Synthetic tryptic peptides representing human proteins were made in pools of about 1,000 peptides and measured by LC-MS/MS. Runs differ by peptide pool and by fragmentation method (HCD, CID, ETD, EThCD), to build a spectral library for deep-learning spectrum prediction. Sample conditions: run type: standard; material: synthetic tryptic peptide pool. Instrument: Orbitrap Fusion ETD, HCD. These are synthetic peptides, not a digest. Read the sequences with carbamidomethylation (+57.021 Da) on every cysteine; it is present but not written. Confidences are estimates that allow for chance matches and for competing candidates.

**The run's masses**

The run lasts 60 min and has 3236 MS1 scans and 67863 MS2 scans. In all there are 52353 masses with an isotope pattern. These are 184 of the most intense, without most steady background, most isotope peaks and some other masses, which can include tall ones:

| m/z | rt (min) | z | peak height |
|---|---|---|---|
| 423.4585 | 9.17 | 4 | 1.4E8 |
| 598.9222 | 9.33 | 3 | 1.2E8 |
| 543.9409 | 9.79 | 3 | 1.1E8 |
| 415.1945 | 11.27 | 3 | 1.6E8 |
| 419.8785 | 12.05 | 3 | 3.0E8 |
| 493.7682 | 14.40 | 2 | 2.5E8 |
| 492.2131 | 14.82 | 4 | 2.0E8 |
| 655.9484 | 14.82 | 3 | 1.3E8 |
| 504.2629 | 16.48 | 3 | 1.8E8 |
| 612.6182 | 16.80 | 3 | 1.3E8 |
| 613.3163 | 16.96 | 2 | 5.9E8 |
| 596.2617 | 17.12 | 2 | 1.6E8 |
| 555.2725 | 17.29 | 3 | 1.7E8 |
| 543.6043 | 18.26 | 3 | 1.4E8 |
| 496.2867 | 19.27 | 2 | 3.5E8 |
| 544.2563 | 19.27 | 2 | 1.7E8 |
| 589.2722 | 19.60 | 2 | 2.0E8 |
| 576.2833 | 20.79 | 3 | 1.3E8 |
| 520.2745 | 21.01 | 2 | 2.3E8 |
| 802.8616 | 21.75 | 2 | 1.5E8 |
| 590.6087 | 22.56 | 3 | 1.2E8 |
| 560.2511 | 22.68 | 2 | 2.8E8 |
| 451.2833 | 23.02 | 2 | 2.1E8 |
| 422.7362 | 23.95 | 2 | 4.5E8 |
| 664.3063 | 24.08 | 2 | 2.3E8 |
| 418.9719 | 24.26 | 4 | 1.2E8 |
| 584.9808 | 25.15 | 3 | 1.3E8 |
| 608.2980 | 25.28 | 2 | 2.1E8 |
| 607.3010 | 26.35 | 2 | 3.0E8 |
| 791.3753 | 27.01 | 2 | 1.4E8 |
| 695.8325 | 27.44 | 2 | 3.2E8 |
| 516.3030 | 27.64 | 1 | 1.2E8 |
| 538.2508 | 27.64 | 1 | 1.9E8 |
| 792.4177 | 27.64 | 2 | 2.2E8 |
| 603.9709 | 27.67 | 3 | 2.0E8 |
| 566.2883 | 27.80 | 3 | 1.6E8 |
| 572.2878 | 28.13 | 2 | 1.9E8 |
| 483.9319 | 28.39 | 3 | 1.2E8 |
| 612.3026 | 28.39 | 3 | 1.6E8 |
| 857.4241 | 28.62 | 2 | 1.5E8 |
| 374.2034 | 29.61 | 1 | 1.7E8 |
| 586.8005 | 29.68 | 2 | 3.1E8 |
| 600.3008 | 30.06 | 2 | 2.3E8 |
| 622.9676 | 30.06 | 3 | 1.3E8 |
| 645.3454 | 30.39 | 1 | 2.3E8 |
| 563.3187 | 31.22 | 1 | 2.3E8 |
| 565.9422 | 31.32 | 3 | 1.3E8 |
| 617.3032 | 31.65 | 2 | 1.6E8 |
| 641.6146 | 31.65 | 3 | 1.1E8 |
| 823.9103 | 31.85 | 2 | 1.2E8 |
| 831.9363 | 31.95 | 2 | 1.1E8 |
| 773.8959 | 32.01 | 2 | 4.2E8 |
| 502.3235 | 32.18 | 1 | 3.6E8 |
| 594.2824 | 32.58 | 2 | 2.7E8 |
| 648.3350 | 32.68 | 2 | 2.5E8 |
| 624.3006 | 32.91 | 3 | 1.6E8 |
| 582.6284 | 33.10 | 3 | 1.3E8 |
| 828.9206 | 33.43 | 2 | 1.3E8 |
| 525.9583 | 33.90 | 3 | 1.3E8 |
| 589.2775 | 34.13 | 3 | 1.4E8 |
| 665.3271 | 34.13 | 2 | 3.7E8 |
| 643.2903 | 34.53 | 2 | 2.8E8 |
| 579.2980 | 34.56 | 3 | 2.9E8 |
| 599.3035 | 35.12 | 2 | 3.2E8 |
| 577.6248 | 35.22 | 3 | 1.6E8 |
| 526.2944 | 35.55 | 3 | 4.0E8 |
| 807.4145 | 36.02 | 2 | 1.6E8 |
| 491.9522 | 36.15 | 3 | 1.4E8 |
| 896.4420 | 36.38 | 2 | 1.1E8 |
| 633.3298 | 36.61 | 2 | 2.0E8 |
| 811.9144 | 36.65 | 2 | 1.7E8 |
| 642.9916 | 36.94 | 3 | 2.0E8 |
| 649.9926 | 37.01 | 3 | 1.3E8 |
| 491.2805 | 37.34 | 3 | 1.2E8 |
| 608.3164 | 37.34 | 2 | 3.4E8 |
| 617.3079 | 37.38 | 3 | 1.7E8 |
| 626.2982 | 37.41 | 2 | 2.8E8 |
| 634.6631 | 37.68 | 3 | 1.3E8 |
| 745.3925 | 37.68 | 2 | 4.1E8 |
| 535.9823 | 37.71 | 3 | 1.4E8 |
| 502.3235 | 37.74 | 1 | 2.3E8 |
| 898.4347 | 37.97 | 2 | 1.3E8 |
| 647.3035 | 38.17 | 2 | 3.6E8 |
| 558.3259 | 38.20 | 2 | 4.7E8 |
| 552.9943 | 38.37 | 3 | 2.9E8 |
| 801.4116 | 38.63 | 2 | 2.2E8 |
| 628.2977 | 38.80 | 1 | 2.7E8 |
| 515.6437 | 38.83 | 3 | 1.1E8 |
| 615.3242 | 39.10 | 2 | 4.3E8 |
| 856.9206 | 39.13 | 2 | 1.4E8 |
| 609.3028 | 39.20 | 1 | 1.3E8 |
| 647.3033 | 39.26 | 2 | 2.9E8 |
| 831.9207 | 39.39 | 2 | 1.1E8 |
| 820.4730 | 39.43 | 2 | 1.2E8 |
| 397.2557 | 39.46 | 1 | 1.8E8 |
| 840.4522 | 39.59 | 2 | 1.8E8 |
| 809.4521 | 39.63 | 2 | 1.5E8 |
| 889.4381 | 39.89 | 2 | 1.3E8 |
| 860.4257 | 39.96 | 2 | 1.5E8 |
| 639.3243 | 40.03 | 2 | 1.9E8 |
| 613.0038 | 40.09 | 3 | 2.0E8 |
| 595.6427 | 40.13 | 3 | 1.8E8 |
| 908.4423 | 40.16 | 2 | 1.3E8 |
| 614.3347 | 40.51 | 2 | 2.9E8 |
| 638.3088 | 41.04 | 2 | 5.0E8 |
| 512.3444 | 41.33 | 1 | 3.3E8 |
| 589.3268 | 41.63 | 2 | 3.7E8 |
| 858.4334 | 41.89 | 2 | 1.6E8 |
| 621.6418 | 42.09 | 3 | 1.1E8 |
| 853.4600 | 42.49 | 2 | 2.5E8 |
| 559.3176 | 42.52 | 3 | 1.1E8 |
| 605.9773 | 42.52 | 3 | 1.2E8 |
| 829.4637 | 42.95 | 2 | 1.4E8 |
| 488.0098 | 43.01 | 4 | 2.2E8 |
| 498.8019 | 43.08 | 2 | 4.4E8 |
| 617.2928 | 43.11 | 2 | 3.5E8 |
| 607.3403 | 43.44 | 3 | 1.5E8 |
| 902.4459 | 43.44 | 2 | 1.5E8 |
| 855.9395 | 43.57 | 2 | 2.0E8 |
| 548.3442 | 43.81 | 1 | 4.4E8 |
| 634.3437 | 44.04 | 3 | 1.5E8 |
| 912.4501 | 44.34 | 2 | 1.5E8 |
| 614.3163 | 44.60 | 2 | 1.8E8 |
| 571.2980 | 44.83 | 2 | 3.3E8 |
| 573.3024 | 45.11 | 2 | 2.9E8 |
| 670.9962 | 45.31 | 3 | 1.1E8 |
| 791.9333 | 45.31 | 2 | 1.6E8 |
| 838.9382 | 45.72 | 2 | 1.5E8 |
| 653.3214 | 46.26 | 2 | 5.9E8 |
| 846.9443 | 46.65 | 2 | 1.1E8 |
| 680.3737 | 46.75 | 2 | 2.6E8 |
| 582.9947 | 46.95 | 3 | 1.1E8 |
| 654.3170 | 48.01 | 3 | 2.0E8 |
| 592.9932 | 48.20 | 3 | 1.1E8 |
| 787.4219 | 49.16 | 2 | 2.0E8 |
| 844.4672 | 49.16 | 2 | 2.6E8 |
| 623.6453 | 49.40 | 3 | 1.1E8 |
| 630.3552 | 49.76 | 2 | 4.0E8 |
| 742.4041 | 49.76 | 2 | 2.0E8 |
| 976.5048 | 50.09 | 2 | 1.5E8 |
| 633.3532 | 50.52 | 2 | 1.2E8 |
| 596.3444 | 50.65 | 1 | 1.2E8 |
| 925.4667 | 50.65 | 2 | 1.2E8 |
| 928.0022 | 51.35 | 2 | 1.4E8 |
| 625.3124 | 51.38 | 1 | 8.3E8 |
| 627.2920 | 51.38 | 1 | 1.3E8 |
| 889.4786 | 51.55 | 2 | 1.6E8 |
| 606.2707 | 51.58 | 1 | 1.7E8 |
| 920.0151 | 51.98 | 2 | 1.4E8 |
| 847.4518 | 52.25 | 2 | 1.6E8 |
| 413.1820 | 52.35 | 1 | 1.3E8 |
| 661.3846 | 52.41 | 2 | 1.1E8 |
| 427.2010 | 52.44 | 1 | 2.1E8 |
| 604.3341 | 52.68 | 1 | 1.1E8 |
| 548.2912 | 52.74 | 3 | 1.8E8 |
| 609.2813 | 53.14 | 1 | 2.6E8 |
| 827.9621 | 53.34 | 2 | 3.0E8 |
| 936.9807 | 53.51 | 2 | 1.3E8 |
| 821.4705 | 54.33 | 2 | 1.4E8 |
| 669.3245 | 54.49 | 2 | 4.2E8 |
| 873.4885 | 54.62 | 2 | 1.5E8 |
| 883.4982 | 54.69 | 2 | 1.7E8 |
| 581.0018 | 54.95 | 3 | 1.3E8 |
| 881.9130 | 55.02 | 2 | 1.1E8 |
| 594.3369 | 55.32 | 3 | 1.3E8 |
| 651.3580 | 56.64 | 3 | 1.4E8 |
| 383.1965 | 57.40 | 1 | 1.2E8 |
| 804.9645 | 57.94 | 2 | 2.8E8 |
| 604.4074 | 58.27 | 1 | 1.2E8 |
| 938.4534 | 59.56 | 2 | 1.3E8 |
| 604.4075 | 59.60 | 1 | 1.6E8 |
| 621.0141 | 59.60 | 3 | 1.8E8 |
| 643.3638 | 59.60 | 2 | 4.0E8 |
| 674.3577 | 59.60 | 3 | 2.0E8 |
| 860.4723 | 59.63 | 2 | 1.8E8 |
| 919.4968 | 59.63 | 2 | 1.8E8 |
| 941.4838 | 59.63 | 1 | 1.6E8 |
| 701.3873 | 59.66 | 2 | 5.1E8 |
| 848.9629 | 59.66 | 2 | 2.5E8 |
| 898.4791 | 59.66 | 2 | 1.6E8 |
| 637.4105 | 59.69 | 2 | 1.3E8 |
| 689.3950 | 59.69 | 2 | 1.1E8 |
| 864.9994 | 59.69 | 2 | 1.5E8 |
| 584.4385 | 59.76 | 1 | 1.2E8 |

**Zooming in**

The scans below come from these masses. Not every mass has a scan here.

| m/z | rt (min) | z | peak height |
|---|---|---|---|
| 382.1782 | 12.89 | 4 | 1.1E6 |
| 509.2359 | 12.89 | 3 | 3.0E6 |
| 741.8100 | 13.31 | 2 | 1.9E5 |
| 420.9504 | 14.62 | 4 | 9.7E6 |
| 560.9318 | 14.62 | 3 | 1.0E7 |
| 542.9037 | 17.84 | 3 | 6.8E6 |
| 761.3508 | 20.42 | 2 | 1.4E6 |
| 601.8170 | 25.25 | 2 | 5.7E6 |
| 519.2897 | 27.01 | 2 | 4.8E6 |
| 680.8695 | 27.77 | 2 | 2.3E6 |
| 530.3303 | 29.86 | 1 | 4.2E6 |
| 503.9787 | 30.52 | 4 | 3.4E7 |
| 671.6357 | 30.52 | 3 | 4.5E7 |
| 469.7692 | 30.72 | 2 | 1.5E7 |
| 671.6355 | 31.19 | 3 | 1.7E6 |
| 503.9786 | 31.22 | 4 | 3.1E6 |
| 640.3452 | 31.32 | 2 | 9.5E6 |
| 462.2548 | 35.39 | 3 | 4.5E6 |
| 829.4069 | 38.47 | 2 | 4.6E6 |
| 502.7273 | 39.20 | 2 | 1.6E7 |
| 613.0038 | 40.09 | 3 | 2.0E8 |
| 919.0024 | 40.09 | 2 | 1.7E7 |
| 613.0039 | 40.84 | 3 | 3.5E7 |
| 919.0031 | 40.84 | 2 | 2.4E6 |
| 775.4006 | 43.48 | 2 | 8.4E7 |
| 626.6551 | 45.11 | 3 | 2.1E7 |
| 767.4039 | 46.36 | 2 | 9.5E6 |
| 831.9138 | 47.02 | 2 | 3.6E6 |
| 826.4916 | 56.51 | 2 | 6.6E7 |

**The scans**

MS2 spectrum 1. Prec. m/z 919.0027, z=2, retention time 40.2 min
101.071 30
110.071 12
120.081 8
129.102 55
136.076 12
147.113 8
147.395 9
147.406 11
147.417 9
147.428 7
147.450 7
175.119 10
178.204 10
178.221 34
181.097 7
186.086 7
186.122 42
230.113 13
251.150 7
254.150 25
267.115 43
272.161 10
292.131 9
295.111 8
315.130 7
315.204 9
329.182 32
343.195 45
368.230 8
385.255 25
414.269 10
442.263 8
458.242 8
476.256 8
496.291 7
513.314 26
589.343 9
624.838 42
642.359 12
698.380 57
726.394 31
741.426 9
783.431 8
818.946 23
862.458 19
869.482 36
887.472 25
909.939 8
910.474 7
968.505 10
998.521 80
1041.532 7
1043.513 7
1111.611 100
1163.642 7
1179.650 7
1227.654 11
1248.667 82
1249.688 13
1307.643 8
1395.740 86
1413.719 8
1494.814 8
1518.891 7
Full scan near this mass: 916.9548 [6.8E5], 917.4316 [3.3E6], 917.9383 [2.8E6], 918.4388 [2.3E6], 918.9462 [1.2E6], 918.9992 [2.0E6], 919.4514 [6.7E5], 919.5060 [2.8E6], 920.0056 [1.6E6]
Fragment assignments: y1 at 175.119, y3 at 385.255, y4 at 513.314, y5 at 642.359, y6 at 741.426, y7 at 869.482, y8 at 998.521, y9 at 1111.611, y10 at 1248.667, y10²⁺ at 624.838, y11 at 1395.740, y11²⁺ at 698.380, y12 at 1494.814, y13²⁺ at 783.431, y14²⁺ at 818.946, y15²⁺ at 862.458, b3 at 272.161, b4 at 343.195, b5 at 442.263, b6 at 589.343, b7 at 726.394, y3-NH3 at 368.230, y4-NH3 at 496.291, b3-H2O at 254.150, a4 at 315.204, a5 at 414.269, internal-SAA at 230.113, internal-HL at 251.150, internal-SAAV at 329.182, Imm-Q at 101.071, Imm-H at 110.071, Imm-F at 120.081, y10 13C at 1249.688
Plausible peptides: {"ISAAVFHLEQVEQPLR": "firm"}

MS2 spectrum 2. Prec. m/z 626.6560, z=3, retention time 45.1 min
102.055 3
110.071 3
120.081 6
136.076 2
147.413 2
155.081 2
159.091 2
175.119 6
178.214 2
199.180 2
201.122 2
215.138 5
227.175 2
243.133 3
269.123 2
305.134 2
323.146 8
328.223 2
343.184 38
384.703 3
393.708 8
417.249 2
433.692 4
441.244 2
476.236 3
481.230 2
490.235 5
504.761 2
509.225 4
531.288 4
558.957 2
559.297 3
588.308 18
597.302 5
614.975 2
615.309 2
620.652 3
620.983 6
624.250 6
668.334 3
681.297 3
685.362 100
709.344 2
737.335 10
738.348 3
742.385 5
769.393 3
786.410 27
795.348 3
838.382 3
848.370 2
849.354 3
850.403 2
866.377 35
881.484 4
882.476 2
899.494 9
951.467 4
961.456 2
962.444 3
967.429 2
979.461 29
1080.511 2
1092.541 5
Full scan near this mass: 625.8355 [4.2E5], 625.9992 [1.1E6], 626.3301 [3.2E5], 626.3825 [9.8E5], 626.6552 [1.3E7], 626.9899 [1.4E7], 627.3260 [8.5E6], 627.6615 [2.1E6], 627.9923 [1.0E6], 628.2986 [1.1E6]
Fragment assignments: y1 at 175.119, y3 at 417.249, y4 at 531.288, y5 at 588.308, y6 at 685.362, y6²⁺ at 343.184, y7 at 786.410, y7²⁺ at 393.708, y8 at 899.494, b3 at 323.146, b4 at 509.225, b5 at 624.250, b6 at 737.335, b7 at 866.377, b7²⁺ at 433.692, b8 at 979.461, b8²⁺ at 490.235, b9 at 1092.541, b10²⁺ at 597.302, y6-NH3 at 668.334, y7-H2O²⁺ at 384.703, y8-H2O at 881.484, y8-H2O²⁺ at 441.244, b3-H2O at 305.134, b7-H2O at 848.370, b7-NH3 at 849.354, b8-H2O at 961.456, b8-NH3 at 962.444, b8-H2O²⁺ at 481.230, a6 at 709.344, a7 at 838.382, a8 at 951.467, parent-H2O³⁺ at 620.652, parent-NH3³⁺ at 620.983, internal-PG at 155.081, internal-LL-CO at 199.180, internal-LT at 215.138, internal-LL at 227.175, internal-LE at 243.133, internal-PGN at 269.123, internal-LLT at 328.223, Imm-E at 102.055, Imm-H at 110.071, Imm-W at 159.091, b6 13C at 738.348, y8-H2O 13C at 882.476
Plausible peptides: {"ANHWDLELLTPGNLER": "firm"}

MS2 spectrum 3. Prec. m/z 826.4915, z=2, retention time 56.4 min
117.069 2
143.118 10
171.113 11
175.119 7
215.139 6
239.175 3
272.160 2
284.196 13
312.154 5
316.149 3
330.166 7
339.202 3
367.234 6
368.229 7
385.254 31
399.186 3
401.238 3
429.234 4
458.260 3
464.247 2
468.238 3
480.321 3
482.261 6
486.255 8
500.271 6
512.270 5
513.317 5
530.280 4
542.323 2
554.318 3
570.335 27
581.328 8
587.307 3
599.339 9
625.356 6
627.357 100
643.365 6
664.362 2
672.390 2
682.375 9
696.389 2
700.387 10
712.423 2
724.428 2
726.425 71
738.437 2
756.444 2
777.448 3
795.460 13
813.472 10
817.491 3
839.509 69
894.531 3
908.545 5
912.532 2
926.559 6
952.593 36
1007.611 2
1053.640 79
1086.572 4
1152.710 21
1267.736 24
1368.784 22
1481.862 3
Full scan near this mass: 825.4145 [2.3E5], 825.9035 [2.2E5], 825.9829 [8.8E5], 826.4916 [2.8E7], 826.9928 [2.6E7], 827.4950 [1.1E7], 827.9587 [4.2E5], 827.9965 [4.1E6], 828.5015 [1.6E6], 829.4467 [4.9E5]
Fragment assignments: y1 at 175.119, y4 at 513.317, y5 at 570.335, y6 at 627.357, y7 at 726.425, y8 at 839.509, y9 at 952.593, y10 at 1053.640, y11 at 1152.710, y13 at 1368.784, y14 at 1481.862, b2 at 171.113, b3 at 284.196, b5 at 500.271, b6 at 599.339, b7 at 700.387, b8 at 813.472, b9 at 926.559, b13 at 1267.736, y3-NH3 at 368.229, b4-H2O at 367.234, b5-H2O at 482.261, b6-H2O at 581.328, b7-H2O at 682.375, b8-H2O at 795.460, b9-H2O at 908.545, b10-H2O at 1007.611, a2 at 143.118, a7 at 672.390, parent-H2O²⁺ at 817.491, internal-LT at 215.139, internal-LTD-H2O at 312.154, internal-TDV at 316.149, internal-LTD at 330.166, internal-QPL at 339.202, internal-LTDV at 429.234
Plausible peptides: {"GILTDVTLLVGGQPLR": "firm"}

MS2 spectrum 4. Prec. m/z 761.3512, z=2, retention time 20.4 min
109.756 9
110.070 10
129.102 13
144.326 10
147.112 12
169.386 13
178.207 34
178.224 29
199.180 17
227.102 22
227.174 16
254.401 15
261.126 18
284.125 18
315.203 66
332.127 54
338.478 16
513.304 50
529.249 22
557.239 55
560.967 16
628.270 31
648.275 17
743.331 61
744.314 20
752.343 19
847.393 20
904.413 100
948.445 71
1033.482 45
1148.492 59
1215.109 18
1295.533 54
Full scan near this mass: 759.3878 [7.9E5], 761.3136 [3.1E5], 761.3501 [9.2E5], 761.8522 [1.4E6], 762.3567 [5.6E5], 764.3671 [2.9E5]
Fragment assignments: y1 at 147.112, y3 at 315.203, y5 at 513.304, y8 at 847.393, y9 at 904.413, y10 at 1033.482, y11 at 1148.492, b2 at 261.126, y1-H2O at 129.102, y7-NH3 at 743.331, b7-H2O at 744.314, parent-H2O²⁺ at 752.343
Plausible peptides: {"LM[+15.9949]LDEGSSCPTPAK": "firm"}

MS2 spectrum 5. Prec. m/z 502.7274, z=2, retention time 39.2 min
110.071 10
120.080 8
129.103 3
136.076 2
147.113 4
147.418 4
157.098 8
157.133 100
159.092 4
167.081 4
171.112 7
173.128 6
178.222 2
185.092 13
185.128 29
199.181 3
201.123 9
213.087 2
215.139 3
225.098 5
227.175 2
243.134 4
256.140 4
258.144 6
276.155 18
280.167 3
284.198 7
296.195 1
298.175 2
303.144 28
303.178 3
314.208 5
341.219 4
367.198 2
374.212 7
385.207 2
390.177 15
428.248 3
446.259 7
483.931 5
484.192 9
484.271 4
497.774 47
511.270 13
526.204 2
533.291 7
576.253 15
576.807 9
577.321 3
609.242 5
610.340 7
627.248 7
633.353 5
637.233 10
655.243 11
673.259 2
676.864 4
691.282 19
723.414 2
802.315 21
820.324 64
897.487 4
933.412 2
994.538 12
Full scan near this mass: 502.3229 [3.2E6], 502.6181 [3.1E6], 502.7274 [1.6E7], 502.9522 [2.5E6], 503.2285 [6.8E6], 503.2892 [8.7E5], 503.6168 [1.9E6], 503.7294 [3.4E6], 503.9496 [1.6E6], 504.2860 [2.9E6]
Fragment assignments: y2 at 303.144, y3 at 390.177, y4 at 576.253, y5 at 691.282, y6 at 820.324, y7 at 933.412, b2 at 185.128, y6-H2O at 802.315, a2 at 157.133, internal-IE-CO at 215.139, internal-SH at 225.098, internal-IE at 243.134, internal-DWSH at 526.204, Imm-H at 110.071, Imm-F at 120.080, Imm-W at 159.092
Plausible peptides: {"AIEDWSHF": "firm"}

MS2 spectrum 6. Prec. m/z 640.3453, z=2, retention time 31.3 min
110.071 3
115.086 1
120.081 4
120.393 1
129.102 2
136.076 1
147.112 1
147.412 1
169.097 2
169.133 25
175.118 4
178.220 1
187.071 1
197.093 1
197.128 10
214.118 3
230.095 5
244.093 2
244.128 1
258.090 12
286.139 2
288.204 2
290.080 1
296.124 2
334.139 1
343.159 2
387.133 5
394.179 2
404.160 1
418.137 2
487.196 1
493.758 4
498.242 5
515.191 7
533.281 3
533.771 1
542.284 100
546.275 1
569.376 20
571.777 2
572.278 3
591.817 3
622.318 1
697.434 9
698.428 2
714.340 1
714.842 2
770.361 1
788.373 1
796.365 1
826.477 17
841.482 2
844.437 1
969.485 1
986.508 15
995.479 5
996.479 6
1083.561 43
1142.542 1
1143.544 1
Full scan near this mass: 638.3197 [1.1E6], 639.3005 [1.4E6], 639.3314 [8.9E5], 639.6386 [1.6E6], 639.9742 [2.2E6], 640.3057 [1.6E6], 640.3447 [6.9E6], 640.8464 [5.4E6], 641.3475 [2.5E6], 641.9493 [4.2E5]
Fragment assignments: y1 at 175.118, y2 at 288.204, y5 at 569.376, y6 at 697.434, y7 at 826.477, y8 at 986.508, y8²⁺ at 493.758, y9 at 1083.561, y9²⁺ at 542.284, y10²⁺ at 591.817, b2 at 197.128, y8-NH3 at 969.485, y9-H2O²⁺ at 533.281, y9-NH3²⁺ at 533.771, a2 at 169.133, internal-PA at 169.097, internal-PC-CO at 230.095, internal-PC at 258.090, internal-CE at 290.080, internal-PCE at 387.133, internal-CEQ at 418.137, internal-PCEQ at 515.191, y6 13C at 698.428
Plausible peptides: {"PVPCEQPALLR": "firm"}

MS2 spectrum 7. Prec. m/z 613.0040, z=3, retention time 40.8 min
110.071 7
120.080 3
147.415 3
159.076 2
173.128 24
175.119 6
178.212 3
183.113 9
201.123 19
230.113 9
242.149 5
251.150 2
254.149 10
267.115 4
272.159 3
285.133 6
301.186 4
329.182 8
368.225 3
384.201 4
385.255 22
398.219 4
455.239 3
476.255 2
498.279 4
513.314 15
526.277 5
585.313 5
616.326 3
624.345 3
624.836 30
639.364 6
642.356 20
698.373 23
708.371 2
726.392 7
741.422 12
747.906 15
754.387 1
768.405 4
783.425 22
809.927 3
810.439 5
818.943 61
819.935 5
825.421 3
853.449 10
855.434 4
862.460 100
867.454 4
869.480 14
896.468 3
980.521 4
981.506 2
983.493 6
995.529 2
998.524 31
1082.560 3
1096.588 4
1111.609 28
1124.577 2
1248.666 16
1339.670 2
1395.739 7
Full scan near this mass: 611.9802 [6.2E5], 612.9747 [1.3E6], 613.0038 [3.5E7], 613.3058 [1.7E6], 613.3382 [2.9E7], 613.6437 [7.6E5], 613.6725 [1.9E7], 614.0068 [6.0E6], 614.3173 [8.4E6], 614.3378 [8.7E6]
The same neutral mass as scan 1, at another charge. Recurring here: that scan's y9, y10, y10²⁺, y11, y11²⁺, y13²⁺, y14²⁺ and y15²⁺.
Fragment assignments: y1 at 175.119, y3 at 385.255, y4 at 513.314, y5 at 642.356, y6 at 741.422, y7 at 869.480, y8 at 998.524, y9 at 1111.609, y10 at 1248.666, y10²⁺ at 624.836, y11 at 1395.739, y11²⁺ at 698.373, y12²⁺ at 747.906, y13²⁺ at 783.425, y14²⁺ at 818.943, y15²⁺ at 862.460, b2 at 201.123, b3 at 272.159, b7 at 726.392, y3-NH3 at 368.225, y5-H2O at 624.345, y8-H2O at 980.521, y8-NH3 at 981.506, y10-NH3²⁺ at 616.326, y15-H2O²⁺ at 853.449, b2-H2O at 183.113, b3-H2O at 254.149, a2 at 173.128, internal-SA at 159.076, internal-SAA at 230.113, internal-AAV at 242.149, internal-HL at 251.150, internal-FH at 285.133, internal-SAAV at 329.182, internal-VFH at 384.201, internal-FHL at 398.219, internal-AVFH at 455.239, Imm-H at 110.071, Imm-F at 120.080
Plausible peptides: {"ISAAVFHLEQVEQPLR": "firm"}

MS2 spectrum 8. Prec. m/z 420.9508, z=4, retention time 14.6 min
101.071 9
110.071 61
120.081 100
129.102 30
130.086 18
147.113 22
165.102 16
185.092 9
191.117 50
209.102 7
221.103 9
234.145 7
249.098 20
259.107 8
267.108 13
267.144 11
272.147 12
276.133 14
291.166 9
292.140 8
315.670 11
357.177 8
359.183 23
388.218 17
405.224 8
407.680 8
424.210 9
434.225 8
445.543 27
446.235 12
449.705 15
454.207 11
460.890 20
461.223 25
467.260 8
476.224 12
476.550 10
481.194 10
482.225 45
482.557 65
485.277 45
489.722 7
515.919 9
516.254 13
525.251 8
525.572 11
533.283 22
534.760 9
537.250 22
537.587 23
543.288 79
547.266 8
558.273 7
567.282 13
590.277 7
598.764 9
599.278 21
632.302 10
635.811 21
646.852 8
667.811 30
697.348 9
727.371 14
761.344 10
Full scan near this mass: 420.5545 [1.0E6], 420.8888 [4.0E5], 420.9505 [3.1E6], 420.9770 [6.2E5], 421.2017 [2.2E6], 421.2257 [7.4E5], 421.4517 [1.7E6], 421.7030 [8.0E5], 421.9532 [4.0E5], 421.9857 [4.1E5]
Fragment assignments: y1 at 147.113, y2 at 234.145, y3 at 291.166, y4 at 388.218, y5 at 485.277, y6 at 632.302, y7 at 761.344, y8²⁺ at 449.705, y10²⁺ at 534.760, y11²⁺ at 599.278, y12²⁺ at 667.811, y12³⁺ at 445.543, y14³⁺ at 537.250, b9²⁺ at 525.251, b10²⁺ at 598.764, y1-H2O at 129.102, y1-NH3 at 130.086, y5-H2O at 467.260, y7-CH4SO at 697.348, y9-H2O²⁺ at 476.224, y11-CH4SO²⁺ at 567.282, y11-H2O²⁺ at 590.277, y12-CH4SO²⁺ at 635.811, a2 at 191.117, internal-AH at 209.102, internal-HE-H2O at 249.098, internal-HE at 267.108, internal-FQ at 276.133, Imm-Q at 101.071, Imm-H at 110.071, Imm-F at 120.081, y14³⁺ 13C at 537.587
Plausible peptides: {"AFQHEVAHEM[+15.9949]PPGSK": "firm"}

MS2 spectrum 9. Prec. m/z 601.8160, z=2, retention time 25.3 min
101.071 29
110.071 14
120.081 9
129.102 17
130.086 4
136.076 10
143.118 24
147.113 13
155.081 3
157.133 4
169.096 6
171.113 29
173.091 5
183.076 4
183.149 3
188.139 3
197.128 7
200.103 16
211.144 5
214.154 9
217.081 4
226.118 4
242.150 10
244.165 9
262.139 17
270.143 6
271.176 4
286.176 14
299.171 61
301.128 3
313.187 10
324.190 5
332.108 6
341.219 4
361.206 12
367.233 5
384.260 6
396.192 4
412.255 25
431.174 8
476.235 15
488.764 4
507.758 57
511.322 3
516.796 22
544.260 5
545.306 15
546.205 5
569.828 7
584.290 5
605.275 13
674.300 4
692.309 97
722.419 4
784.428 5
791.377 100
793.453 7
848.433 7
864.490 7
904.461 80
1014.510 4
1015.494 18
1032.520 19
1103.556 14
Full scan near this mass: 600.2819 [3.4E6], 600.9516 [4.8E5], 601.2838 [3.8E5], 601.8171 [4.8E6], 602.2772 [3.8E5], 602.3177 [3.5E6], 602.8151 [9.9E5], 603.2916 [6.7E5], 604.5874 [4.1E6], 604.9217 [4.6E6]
Fragment assignments: y1 at 147.113, y2 at 262.139, y3 at 361.206, y4 at 476.235, y5 at 605.275, y6 at 692.309, y7 at 791.377, y7²⁺ at 396.192, y8 at 904.461, y9 at 1032.520, y10 at 1103.556, b2 at 171.113, b3 at 299.171, b4 at 412.255, b5 at 511.322, y1-H2O at 129.102, y1-NH3 at 130.086, y6-H2O at 674.300, y9-H2O at 1014.510, y9-NH3 at 1015.494, y9-H2O²⁺ at 507.758, a2 at 143.118, a3 at 271.176, a4 at 384.260, internal-AQ at 200.103, internal-QL-CO at 214.154, internal-SE at 217.081, internal-QL at 242.150, internal-AQL at 313.187, internal-SED at 332.108, internal-QLV at 341.219, internal-VSED at 431.174, Imm-Q at 101.071
Plausible peptides: {"VAQLVSEDVDK": "firm"}

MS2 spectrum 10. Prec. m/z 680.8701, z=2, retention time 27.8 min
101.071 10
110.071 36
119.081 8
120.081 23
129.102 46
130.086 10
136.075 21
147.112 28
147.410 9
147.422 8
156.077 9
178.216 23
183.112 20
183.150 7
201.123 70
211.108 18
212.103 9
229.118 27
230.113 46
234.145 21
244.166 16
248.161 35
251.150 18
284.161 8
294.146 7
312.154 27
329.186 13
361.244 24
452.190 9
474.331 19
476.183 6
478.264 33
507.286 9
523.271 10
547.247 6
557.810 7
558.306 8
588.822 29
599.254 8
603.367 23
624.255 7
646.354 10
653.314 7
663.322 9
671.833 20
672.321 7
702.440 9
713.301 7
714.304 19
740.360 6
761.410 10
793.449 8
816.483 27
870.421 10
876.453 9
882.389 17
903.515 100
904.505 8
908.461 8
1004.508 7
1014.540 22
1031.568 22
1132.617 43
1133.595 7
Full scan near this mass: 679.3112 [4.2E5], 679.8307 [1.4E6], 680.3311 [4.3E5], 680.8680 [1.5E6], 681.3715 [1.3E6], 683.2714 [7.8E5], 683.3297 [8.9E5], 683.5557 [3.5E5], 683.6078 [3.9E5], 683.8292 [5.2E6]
Fragment assignments: y1 at 147.112, y2 at 248.161, y3 at 361.244, y4 at 474.331, y5 at 603.367, y6 at 702.440, y7 at 816.483, y8 at 903.515, y9 at 1031.568, y10 at 1132.617, b2 at 229.118, y1-H2O at 129.102, y1-NH3 at 130.086, y9-NH3 at 1014.540, y9-H2O²⁺ at 507.286, y10-H2O²⁺ at 557.810, y10-NH3²⁺ at 558.306, b2-H2O at 211.108, b3-H2O at 312.154, b7-H2O at 740.360, a2 at 201.123, internal-TQ-H2O at 212.103, internal-TQ at 230.113, internal-VTQ at 329.186, Imm-Q at 101.071, y8 13C at 904.505
Plausible peptides: {"EVTQSNVEIITK": "firm"}

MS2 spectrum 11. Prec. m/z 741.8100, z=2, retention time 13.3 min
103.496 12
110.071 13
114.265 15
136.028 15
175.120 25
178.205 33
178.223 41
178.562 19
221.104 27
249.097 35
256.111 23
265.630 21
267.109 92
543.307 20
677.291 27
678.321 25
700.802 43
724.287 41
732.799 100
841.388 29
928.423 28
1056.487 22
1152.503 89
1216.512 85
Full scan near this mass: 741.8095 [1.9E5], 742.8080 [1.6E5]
Fragment assignments: y1 at 175.120, y5 at 678.321, y6 at 841.388, y7 at 928.423, y8 at 1056.487, y9 at 1216.512, y10²⁺ at 677.291, b2 at 267.109, y9-CH4SO at 1152.503, b2-H2O at 249.097, parent-H2O²⁺ at 732.799, Imm-H at 110.071
Plausible peptides: {"EHCQSYVEM[+15.9949]QR": "firm"}

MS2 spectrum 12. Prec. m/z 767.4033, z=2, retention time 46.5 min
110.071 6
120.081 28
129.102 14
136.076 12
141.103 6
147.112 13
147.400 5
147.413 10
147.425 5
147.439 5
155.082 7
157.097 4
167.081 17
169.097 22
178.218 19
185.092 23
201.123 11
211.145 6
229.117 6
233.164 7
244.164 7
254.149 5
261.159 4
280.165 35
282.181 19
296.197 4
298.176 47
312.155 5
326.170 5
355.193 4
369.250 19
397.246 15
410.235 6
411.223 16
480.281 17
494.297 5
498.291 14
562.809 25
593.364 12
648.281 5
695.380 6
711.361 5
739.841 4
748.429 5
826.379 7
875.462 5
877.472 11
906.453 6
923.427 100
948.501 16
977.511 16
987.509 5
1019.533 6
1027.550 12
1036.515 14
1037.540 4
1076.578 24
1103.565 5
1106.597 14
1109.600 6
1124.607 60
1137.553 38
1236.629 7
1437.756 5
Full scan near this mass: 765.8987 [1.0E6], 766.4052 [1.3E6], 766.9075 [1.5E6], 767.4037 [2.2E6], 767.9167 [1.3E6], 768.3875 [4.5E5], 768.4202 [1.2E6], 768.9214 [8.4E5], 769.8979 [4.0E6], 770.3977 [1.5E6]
Fragment assignments: y1 at 147.112, y7 at 826.379, y8 at 923.427, y9 at 1036.515, y10 at 1137.553, y11 at 1236.629, b2 at 185.092, b3 at 298.176, b4 at 397.246, b5 at 498.291, y1-H2O at 129.102, b2-H2O at 167.081, b3-H2O at 280.165, b5-H2O at 480.281, b6-H2O at 593.364, b11-H2O at 1109.600, a2 at 157.097, a4 at 369.250, internal-PG at 155.082, internal-SL at 201.123, internal-LP at 211.145, internal-PGFNTM at 648.281, Imm-F at 120.081
Plausible peptides: {"PSLVTLPGFNTMEK": "firm"}

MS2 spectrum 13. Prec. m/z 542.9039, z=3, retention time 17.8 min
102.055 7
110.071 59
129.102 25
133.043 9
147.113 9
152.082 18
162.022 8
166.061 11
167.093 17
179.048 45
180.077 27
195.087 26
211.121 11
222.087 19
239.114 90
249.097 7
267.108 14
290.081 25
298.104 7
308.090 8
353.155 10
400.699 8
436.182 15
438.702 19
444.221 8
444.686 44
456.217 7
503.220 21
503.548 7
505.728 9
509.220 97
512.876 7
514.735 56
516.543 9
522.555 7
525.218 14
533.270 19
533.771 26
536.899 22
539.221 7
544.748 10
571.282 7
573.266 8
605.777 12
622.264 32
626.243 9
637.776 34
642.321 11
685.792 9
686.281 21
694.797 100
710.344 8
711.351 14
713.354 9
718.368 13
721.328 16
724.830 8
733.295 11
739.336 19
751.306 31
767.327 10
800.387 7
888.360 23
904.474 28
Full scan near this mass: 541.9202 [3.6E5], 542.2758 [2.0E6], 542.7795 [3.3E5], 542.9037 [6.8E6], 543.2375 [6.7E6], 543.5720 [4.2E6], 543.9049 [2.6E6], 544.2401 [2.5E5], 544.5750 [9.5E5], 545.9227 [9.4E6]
Fragment assignments: y1 at 179.048, y2 at 308.090, y3 at 436.182, y4 at 622.264, y5 at 751.306, y6 at 888.360, y6²⁺ at 444.686, y8²⁺ at 544.748, y10²⁺ at 637.776, y11²⁺ at 694.797, y12³⁺ at 509.220, b2 at 239.114, b3 at 353.155, b5 at 539.221, b7 at 739.336, b8²⁺ at 438.702, b9²⁺ at 503.220, b12²⁺ at 724.830, y2-H2O at 290.081, y5-H2O at 733.295, y11-H2O²⁺ at 685.792, y11-NH3²⁺ at 686.281, b7-H2O at 721.328, a2 at 211.121, a7 at 711.351, parent-H2O³⁺ at 536.899, internal-HE-H2O at 249.097, internal-HE at 267.108, internal-EWK at 444.221, internal-EWKE at 573.266, Imm-E at 102.055, Imm-H at 110.071, Imm-C(cam) at 133.043
Plausible peptides: {"THNGESLHEWKEC": "firm"}

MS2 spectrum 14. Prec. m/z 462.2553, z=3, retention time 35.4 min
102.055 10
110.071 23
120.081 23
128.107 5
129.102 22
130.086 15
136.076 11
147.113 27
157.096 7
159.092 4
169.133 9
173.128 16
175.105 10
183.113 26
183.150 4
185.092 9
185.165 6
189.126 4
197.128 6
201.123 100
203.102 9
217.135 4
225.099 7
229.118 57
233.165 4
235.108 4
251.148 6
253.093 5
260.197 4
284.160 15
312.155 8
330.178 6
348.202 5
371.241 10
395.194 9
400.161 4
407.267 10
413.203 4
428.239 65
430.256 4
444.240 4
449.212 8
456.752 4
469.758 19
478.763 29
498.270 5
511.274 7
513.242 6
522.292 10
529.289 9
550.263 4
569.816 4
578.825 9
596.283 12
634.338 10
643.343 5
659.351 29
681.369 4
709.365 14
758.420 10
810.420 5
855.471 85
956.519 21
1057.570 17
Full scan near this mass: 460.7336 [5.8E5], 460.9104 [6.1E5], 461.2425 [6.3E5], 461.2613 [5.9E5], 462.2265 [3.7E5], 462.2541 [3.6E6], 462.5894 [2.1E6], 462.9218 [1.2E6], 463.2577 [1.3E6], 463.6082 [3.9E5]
Fragment assignments: y1 at 147.113, y2 at 260.197, y3 at 407.267, y4 at 522.292, y5 at 659.351, y5²⁺ at 330.178, y6 at 758.420, y7 at 855.471, y7²⁺ at 428.239, y8 at 956.519, y8²⁺ at 478.763, y9 at 1057.570, y9²⁺ at 529.289, y10²⁺ at 578.825, y11²⁺ at 643.343, b2 at 229.118, y1-H2O at 129.102, y1-NH3 at 130.086, y8-H2O²⁺ at 469.758, y10-H2O²⁺ at 569.816, y11-H2O²⁺ at 634.338, a2 at 201.123, internal-PV-CO at 169.133, internal-TT-CO at 175.105, internal-TT-H2O at 185.092, internal-PV at 197.128, internal-TT at 203.102, internal-HD-CO at 225.099, internal-HD at 253.093, internal-HDF at 400.161, internal-PVHD at 449.212, internal-HDFL at 513.242, internal-PVHDF at 596.283, internal-PVHDFL at 709.365, Imm-E at 102.055, Imm-H at 110.071, Imm-F at 120.081
Plausible peptides: {"VEVTTPVHDFLK": "firm"}

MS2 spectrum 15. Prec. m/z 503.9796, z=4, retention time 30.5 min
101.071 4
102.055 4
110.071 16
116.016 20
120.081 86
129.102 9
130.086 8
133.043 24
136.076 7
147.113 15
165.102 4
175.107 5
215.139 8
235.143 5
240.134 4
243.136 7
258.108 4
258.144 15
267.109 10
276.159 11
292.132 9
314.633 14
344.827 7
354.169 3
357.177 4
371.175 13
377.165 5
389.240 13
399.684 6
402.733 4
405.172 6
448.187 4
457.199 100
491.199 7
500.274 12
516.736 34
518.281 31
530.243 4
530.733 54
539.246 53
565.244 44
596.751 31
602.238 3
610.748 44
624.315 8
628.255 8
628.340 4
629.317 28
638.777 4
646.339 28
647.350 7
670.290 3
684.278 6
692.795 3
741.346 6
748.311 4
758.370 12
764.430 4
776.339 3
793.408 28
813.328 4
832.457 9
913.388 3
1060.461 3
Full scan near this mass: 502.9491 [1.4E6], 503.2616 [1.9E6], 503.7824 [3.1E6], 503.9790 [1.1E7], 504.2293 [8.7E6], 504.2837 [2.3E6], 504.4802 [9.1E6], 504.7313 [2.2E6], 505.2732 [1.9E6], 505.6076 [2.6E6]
Fragment assignments: y1 at 147.113, y3 at 389.240, y4 at 518.281, y5 at 646.339, y6 at 793.408, b2 at 267.109, b4 at 491.199, b5 at 628.255, b5²⁺ at 314.633, b6 at 741.346, b6²⁺ at 371.175, b7²⁺ at 399.684, b8 at 913.388, b8²⁺ at 457.199, b9 at 1060.461, b9²⁺ at 530.733, b10²⁺ at 610.748, b11²⁺ at 684.278, b12²⁺ at 748.311, y1-H2O at 129.102, y1-NH3 at 130.086, y2-H2O at 258.144, y4-H2O at 500.274, y5-NH3 at 629.317, internal-EI-CO at 215.139, internal-EI at 243.136, internal-QE at 258.108, internal-FQE at 405.172, Imm-Q at 101.071, Imm-E at 102.055, Imm-H at 110.071, Imm-F at 120.081, Imm-C(cam) at 133.043, y5 13C at 647.350
Plausible peptides: {"HESHHIGDFCFQEIEK": "firm"}

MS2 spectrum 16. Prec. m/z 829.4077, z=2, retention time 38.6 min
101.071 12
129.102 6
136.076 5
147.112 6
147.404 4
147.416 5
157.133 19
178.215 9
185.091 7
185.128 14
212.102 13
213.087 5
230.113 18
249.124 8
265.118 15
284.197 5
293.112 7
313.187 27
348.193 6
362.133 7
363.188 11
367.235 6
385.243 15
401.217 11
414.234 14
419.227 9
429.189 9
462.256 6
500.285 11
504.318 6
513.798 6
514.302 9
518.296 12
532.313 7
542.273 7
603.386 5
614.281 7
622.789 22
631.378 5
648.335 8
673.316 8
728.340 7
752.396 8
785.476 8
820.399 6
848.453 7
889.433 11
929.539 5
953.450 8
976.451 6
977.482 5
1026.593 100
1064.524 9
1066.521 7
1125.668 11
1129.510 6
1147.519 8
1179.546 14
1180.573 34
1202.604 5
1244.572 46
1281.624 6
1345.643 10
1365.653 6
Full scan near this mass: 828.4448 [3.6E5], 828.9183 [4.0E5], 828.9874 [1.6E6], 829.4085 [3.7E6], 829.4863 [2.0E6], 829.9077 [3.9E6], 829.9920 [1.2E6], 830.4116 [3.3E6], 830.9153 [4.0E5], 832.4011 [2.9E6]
Fragment assignments: y3 at 429.189, y4 at 542.273, y7 at 889.433, y8 at 976.451, y10 at 1147.519, y11 at 1244.572, y11²⁺ at 622.789, y12²⁺ at 673.316, b2 at 185.128, b3 at 313.187, b4 at 414.234, y10-H2O at 1129.510, y11-CH4SO at 1180.573, y11-NH3²⁺ at 614.281, y12-CH4SO at 1281.624, y13-H2O²⁺ at 728.340, a2 at 157.133, parent-H2O²⁺ at 820.399, Imm-Q at 101.071
Plausible peptides: {"AIQTPGNSSLM[+15.9949]LHLC": "firm"}

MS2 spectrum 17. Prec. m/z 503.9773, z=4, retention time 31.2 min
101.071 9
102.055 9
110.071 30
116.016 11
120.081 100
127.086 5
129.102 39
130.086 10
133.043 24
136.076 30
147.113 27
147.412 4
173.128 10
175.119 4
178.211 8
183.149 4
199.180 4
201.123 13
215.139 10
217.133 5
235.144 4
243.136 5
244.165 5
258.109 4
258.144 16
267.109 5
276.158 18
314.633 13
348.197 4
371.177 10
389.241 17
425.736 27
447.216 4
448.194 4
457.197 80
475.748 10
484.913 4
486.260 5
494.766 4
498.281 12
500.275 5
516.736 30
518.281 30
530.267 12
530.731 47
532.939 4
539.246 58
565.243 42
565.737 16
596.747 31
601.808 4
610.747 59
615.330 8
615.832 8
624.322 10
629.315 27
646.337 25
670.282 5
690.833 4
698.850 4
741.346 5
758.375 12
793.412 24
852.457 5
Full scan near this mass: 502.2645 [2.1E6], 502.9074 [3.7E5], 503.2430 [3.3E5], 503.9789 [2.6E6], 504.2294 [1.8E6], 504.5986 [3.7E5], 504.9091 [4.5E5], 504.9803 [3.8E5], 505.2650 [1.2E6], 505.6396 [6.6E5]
The same precursor as scan 15. Shared peaks include scan 15's b8²⁺, b9²⁺, b10²⁺, y1, y3, y4, y5 and y6.
Fragment assignments: y1 at 147.113, y2 at 276.158, y3 at 389.241, y4 at 518.281, y5 at 646.337, y6 at 793.412, b2 at 267.109, b5²⁺ at 314.633, b6 at 741.346, b6²⁺ at 371.177, b8²⁺ at 457.197, b9²⁺ at 530.731, b10²⁺ at 610.747, y1-H2O at 129.102, y1-NH3 at 130.086, y2-H2O at 258.144, y4-H2O at 500.275, y5-NH3 at 629.315, b8-H2O²⁺ at 448.194, internal-EI-CO at 215.139, internal-EI at 243.136, internal-QE at 258.109, Imm-Q at 101.071, Imm-E at 102.055, Imm-H at 110.071, Imm-F at 120.081, Imm-C(cam) at 133.043
Plausible peptides: {"HESHHIGDFCFQEIEK": "firm"}

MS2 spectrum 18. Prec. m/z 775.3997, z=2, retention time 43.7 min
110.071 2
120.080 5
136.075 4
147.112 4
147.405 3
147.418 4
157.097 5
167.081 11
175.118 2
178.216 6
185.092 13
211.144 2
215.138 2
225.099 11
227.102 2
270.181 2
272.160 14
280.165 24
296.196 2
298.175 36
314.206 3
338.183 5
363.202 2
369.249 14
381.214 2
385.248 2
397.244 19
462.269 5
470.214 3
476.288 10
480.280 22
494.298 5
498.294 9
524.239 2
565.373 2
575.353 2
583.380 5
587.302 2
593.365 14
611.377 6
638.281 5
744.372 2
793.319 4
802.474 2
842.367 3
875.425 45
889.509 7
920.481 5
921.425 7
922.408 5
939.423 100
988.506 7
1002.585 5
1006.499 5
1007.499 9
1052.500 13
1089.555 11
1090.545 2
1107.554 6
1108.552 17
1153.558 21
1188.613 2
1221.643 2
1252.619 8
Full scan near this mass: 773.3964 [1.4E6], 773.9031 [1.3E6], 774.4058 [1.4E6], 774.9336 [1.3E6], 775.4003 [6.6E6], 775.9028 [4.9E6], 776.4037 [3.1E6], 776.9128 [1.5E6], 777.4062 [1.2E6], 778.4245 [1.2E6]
Against scan 12, the neutral mass is about 15.99 Da heavier. Shared peaks include that scan's b2, b3, b4, b5 and y1. Moved by the same mass: that scan's y7 to 842.367, y8 to 939.423, y9 to 1052.500, y10 to 1153.558, y11 to 1252.619.
Fragment assignments: y1 at 147.112, y4 at 524.239, y5 at 638.281, y7 at 842.367, y8 at 939.423, y8²⁺ at 470.214, y9 at 1052.500, y10 at 1153.558, y11 at 1252.619, b2 at 185.092, b3 at 298.175, b4 at 397.244, b5 at 498.294, b6 at 611.377, y8-CH4SO at 875.425, y8-H2O at 921.425, y8-NH3 at 922.408, y9-CH4SO at 988.506, y10-CH4SO at 1089.555, y11-CH4SO at 1188.613, b2-H2O at 167.081, b3-H2O at 280.165, b5-H2O at 480.280, b6-H2O at 593.365, a2 at 157.097, a3 at 270.181, a4 at 369.249, a6 at 583.380, internal-LP at 211.144, internal-TL at 215.138, internal-LVT-H2O at 296.196, internal-LVT at 314.206, Imm-F at 120.080, y10-CH4SO 13C at 1090.545
Plausible peptides: {"PSLVTLPGFNTM[+15.9949]EK": "firm"}

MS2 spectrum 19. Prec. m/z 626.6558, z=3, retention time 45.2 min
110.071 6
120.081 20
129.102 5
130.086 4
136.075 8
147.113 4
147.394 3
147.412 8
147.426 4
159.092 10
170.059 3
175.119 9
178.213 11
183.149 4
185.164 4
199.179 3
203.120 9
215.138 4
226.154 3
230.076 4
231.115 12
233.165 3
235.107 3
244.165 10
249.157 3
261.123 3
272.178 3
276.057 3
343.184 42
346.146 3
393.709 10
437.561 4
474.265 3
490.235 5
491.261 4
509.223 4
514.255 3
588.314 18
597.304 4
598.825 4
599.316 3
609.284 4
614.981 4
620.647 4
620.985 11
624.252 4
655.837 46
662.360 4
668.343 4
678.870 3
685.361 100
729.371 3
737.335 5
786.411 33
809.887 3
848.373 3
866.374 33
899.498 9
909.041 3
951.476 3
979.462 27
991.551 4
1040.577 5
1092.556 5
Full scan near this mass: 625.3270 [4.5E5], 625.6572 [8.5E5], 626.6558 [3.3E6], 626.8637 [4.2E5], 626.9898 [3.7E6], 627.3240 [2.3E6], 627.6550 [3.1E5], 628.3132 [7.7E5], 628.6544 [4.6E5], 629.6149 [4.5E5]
Same precursor as scan 2 and at about the same time. Shared peaks include that scan's b10²⁺, y1, y5, y6, y6²⁺, y7, y7²⁺ and y8.
Fragment assignments: y1 at 175.119, y5 at 588.314, y6 at 685.361, y6²⁺ at 343.184, y7 at 786.411, y7²⁺ at 393.709, y8 at 899.498, b4 at 509.223, b5 at 624.252, b6 at 737.335, b7 at 866.374, b8 at 979.462, b8²⁺ at 490.235, b9 at 1092.556, b10²⁺ at 597.304, y4-NH3 at 514.255, y6-NH3 at 668.343, b7-H2O at 848.373, a8 at 951.476, parent-H2O³⁺ at 620.647, parent-NH3³⁺ at 620.985, internal-LT at 215.138, Imm-H at 110.071, Imm-W at 159.092
Plausible peptides: {"ANHWDLELLTPGNLER": "firm"}

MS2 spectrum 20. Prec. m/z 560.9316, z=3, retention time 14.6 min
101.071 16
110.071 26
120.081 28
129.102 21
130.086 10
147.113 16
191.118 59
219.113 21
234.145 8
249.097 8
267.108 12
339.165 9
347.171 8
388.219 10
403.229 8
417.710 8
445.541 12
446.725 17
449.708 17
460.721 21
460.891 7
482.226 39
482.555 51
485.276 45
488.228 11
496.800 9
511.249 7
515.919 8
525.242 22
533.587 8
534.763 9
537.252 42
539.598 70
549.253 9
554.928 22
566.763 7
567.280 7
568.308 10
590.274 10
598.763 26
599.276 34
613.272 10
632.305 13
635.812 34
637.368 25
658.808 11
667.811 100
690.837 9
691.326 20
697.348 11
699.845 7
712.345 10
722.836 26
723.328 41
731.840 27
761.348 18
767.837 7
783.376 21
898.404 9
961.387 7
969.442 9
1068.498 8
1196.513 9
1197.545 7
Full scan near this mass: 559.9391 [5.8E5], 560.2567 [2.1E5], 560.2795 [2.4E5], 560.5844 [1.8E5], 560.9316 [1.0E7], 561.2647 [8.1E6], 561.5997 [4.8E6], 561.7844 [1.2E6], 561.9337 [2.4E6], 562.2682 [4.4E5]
Same neutral mass as scan 8, in a different charge state and at about the same time. The peaks in common include scan 8's y6, y7, y8²⁺, y10²⁺, y11²⁺, y12²⁺, y12³⁺ and y14³⁺.
Fragment assignments: y1 at 147.113, y2 at 234.145, y4 at 388.219, y5 at 485.276, y6 at 632.305, y7 at 761.348, y8 at 898.404, y8²⁺ at 449.708, y9 at 969.442, y10²⁺ at 534.763, y11 at 1197.545, y11²⁺ at 599.276, y12²⁺ at 667.811, y12³⁺ at 445.541, y13²⁺ at 731.840, y13³⁺ at 488.228, y14³⁺ at 537.252, b2 at 219.113, b3 at 347.171, b5 at 613.272, b6 at 712.345, b7 at 783.376, b8²⁺ at 460.721, b9²⁺ at 525.242, b10 at 1196.513, b10²⁺ at 598.763, b14²⁺ at 767.837, y1-H2O at 129.102, y1-NH3 at 130.086, y6-CH4SO at 568.308, y7-CH4SO at 697.348, y8-CH4SO²⁺ at 417.710, y11-CH4SO²⁺ at 567.280, y11-H2O²⁺ at 590.274, y12-CH4SO²⁺ at 635.812, y12-H2O²⁺ at 658.808, y13-CH4SO²⁺ at 699.845, y13-H2O²⁺ at 722.836, y13-NH3²⁺ at 723.328, a2 at 191.118, parent-CH4SO³⁺ at 539.598, parent-H2O³⁺ at 554.928, internal-HE-H2O at 249.097, internal-HE at 267.108, internal-PPGS at 339.165, Imm-Q at 101.071, Imm-H at 110.071, Imm-F at 120.081
Plausible peptides: {"AFQHEVAHEM[+15.9949]PPGSK": "firm"}

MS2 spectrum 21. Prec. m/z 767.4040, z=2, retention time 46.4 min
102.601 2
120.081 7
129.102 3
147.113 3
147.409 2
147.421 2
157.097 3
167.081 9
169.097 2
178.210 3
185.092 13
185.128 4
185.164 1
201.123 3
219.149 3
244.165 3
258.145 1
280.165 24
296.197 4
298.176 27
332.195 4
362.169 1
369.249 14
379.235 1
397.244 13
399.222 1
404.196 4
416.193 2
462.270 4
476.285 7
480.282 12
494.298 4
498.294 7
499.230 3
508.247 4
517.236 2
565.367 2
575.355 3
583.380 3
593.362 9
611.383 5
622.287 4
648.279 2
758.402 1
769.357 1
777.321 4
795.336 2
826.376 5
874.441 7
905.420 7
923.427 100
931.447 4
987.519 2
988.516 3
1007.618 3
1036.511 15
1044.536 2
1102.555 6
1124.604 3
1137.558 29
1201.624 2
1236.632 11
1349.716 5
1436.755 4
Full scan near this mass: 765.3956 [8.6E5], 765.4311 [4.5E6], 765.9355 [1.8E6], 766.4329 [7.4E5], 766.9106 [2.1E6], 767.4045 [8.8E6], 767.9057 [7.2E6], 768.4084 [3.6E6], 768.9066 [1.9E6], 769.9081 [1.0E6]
Same precursor as scan 12 and at about the same time. Recurring here: scan 12's b4, b5, y1, y7, y8, y9, y10 and y11.
Fragment assignments: y1 at 147.113, y4 at 508.247, y5 at 622.287, y6 at 769.357, y7 at 826.376, y8 at 923.427, y9 at 1036.511, y10 at 1137.558, y11 at 1236.632, y12 at 1349.716, y13 at 1436.755, b2 at 185.092, b3 at 298.176, b4 at 397.244, b5 at 498.294, b6 at 611.383, y1-H2O at 129.102, y2-H2O at 258.145, y8-H2O at 905.420, b2-H2O at 167.081, b3-H2O at 280.165, b4-H2O at 379.235, b5-H2O at 480.282, b6-H2O at 593.362, a2 at 157.097, a4 at 369.249, a6 at 583.380, parent-H2O²⁺ at 758.402, internal-SL at 201.123, internal-PGFN at 416.193, internal-PGFNT at 517.236, internal-PGFNTM at 648.279, Imm-F at 120.081
Plausible peptides: {"PSLVTLPGFNTMEK": "firm"}

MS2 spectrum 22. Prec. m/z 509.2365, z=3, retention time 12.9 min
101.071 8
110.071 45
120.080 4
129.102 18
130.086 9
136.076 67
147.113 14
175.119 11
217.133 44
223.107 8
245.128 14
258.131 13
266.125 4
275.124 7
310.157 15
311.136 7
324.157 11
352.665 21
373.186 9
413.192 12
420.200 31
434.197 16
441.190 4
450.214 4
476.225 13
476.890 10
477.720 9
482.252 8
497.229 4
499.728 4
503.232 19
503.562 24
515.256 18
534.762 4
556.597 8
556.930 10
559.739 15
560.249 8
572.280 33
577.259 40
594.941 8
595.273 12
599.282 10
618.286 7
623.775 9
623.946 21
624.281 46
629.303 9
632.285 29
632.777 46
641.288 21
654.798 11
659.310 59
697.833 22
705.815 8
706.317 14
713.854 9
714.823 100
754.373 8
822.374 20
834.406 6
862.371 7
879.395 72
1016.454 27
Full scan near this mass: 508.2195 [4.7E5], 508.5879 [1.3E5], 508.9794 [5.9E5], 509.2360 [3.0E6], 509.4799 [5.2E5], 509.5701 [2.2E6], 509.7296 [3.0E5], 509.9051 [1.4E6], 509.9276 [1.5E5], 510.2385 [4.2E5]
Fragment assignments: y1 at 175.119, y4 at 515.256, y4²⁺ at 258.131, y5 at 572.280, y6 at 659.310, y7 at 822.374, y8 at 879.395, y9 at 1016.454, y10²⁺ at 577.259, y11²⁺ at 641.288, y12²⁺ at 714.823, y12³⁺ at 476.890, b2 at 245.128, b3 at 373.186, b5²⁺ at 324.157, b6²⁺ at 352.665, b7²⁺ at 434.197, y8-NH3 at 862.371, y9-H2O²⁺ at 499.728, y11-H2O²⁺ at 632.285, y11-NH3²⁺ at 632.777, y12-H2O²⁺ at 705.815, y12-NH3²⁺ at 706.317, a2 at 217.133, parent-H2O³⁺ at 503.232, parent-NH3³⁺ at 503.562, internal-QH at 266.125, internal-HH at 275.124, internal-FQH at 413.192, Imm-Q at 101.071, Imm-H at 110.071, Imm-F at 120.080, Imm-Y at 136.076
Plausible peptides: {"PFQHHGYSGPNER": "firm"}

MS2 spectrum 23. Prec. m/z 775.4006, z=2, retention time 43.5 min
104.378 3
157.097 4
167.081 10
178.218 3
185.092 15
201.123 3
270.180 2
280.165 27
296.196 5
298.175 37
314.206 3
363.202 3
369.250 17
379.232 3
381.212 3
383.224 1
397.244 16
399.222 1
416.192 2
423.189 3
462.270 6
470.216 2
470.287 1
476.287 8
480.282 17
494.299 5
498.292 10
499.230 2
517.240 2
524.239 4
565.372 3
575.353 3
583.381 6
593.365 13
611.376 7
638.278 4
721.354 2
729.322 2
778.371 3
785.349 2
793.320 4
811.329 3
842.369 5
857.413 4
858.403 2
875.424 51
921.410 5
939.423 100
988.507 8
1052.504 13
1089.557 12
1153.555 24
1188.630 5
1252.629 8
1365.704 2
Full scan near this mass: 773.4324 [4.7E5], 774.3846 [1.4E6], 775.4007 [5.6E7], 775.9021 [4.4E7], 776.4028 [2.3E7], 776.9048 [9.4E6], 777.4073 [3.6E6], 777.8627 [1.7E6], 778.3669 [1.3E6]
Same precursor as scan 18 and at about the same time. Recurring here: that scan's y4, y5, y7, y8, y8²⁺, y9, y10 and y11.
Fragment assignments: y3 at 423.189, y4 at 524.239, y5 at 638.278, y6 at 785.349, y7 at 842.369, y8 at 939.423, y8²⁺ at 470.216, y9 at 1052.504, y10 at 1153.555, y11 at 1252.629, y12 at 1365.704, b2 at 185.092, b3 at 298.175, b4 at 397.244, b5 at 498.292, b6 at 611.376, y6-CH4SO at 721.354, y7-CH4SO at 778.371, y8-CH4SO at 875.424, y8-H2O at 921.410, y9-CH4SO at 988.507, y10-CH4SO at 1089.557, y11-CH4SO at 1188.630, b2-H2O at 167.081, b3-H2O at 280.165, b4-H2O at 379.232, b5-H2O at 480.282, b6-H2O at 593.365, a2 at 157.097, a3 at 270.180, a4 at 369.250, a6 at 583.381, internal-SL at 201.123, internal-LVT-H2O at 296.196, internal-LVT at 314.206, internal-PGFN at 416.192, internal-PGFNT at 517.240
Plausible peptides: {"PSLVTLPGFNTM[+15.9949]EK": "firm"}

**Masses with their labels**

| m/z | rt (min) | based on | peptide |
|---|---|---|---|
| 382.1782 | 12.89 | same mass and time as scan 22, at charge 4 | PFQHHGYSGPNER |
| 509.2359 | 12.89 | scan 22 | PFQHHGYSGPNER |
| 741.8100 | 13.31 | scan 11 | EHCQSYVEM[+15.9949]QR |
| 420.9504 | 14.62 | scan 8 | AFQHEVAHEM[+15.9949]PPGSK |
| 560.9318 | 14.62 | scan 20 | AFQHEVAHEM[+15.9949]PPGSK |
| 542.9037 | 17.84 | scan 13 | THNGESLHEWKEC |
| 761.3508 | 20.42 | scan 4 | LM[+15.9949]LDEGSSCPTPAK |
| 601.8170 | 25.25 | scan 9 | VAQLVSEDVDK |
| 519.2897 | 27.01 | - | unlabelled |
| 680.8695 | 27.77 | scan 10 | EVTQSNVEIITK |
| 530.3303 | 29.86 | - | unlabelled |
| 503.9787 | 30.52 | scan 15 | HESHHIGDFCFQEIEK |
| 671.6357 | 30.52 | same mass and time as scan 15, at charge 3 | HESHHIGDFCFQEIEK |
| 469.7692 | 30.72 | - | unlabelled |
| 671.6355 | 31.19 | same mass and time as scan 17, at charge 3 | HESHHIGDFCFQEIEK |
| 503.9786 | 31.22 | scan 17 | HESHHIGDFCFQEIEK |
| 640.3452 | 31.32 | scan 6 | PVPCEQPALLR |
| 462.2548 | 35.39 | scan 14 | VEVTTPVHDFLK |
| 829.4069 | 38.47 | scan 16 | AIQTPGNSSLM[+15.9949]LHLC |
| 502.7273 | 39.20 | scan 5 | AIEDWSHF |
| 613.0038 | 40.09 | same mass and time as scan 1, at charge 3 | ISAAVFHLEQVEQPLR |
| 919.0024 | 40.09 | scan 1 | ISAAVFHLEQVEQPLR |
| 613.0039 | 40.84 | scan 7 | ISAAVFHLEQVEQPLR |
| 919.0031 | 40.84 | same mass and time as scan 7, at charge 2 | ISAAVFHLEQVEQPLR |
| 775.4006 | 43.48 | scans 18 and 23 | PSLVTLPGFNTM[+15.9949]EK |
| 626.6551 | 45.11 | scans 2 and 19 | ANHWDLELLTPGNLER |
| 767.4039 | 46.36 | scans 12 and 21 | PSLVTLPGFNTMEK |
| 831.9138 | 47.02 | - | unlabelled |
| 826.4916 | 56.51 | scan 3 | GILTDVTLLVGGQPLR |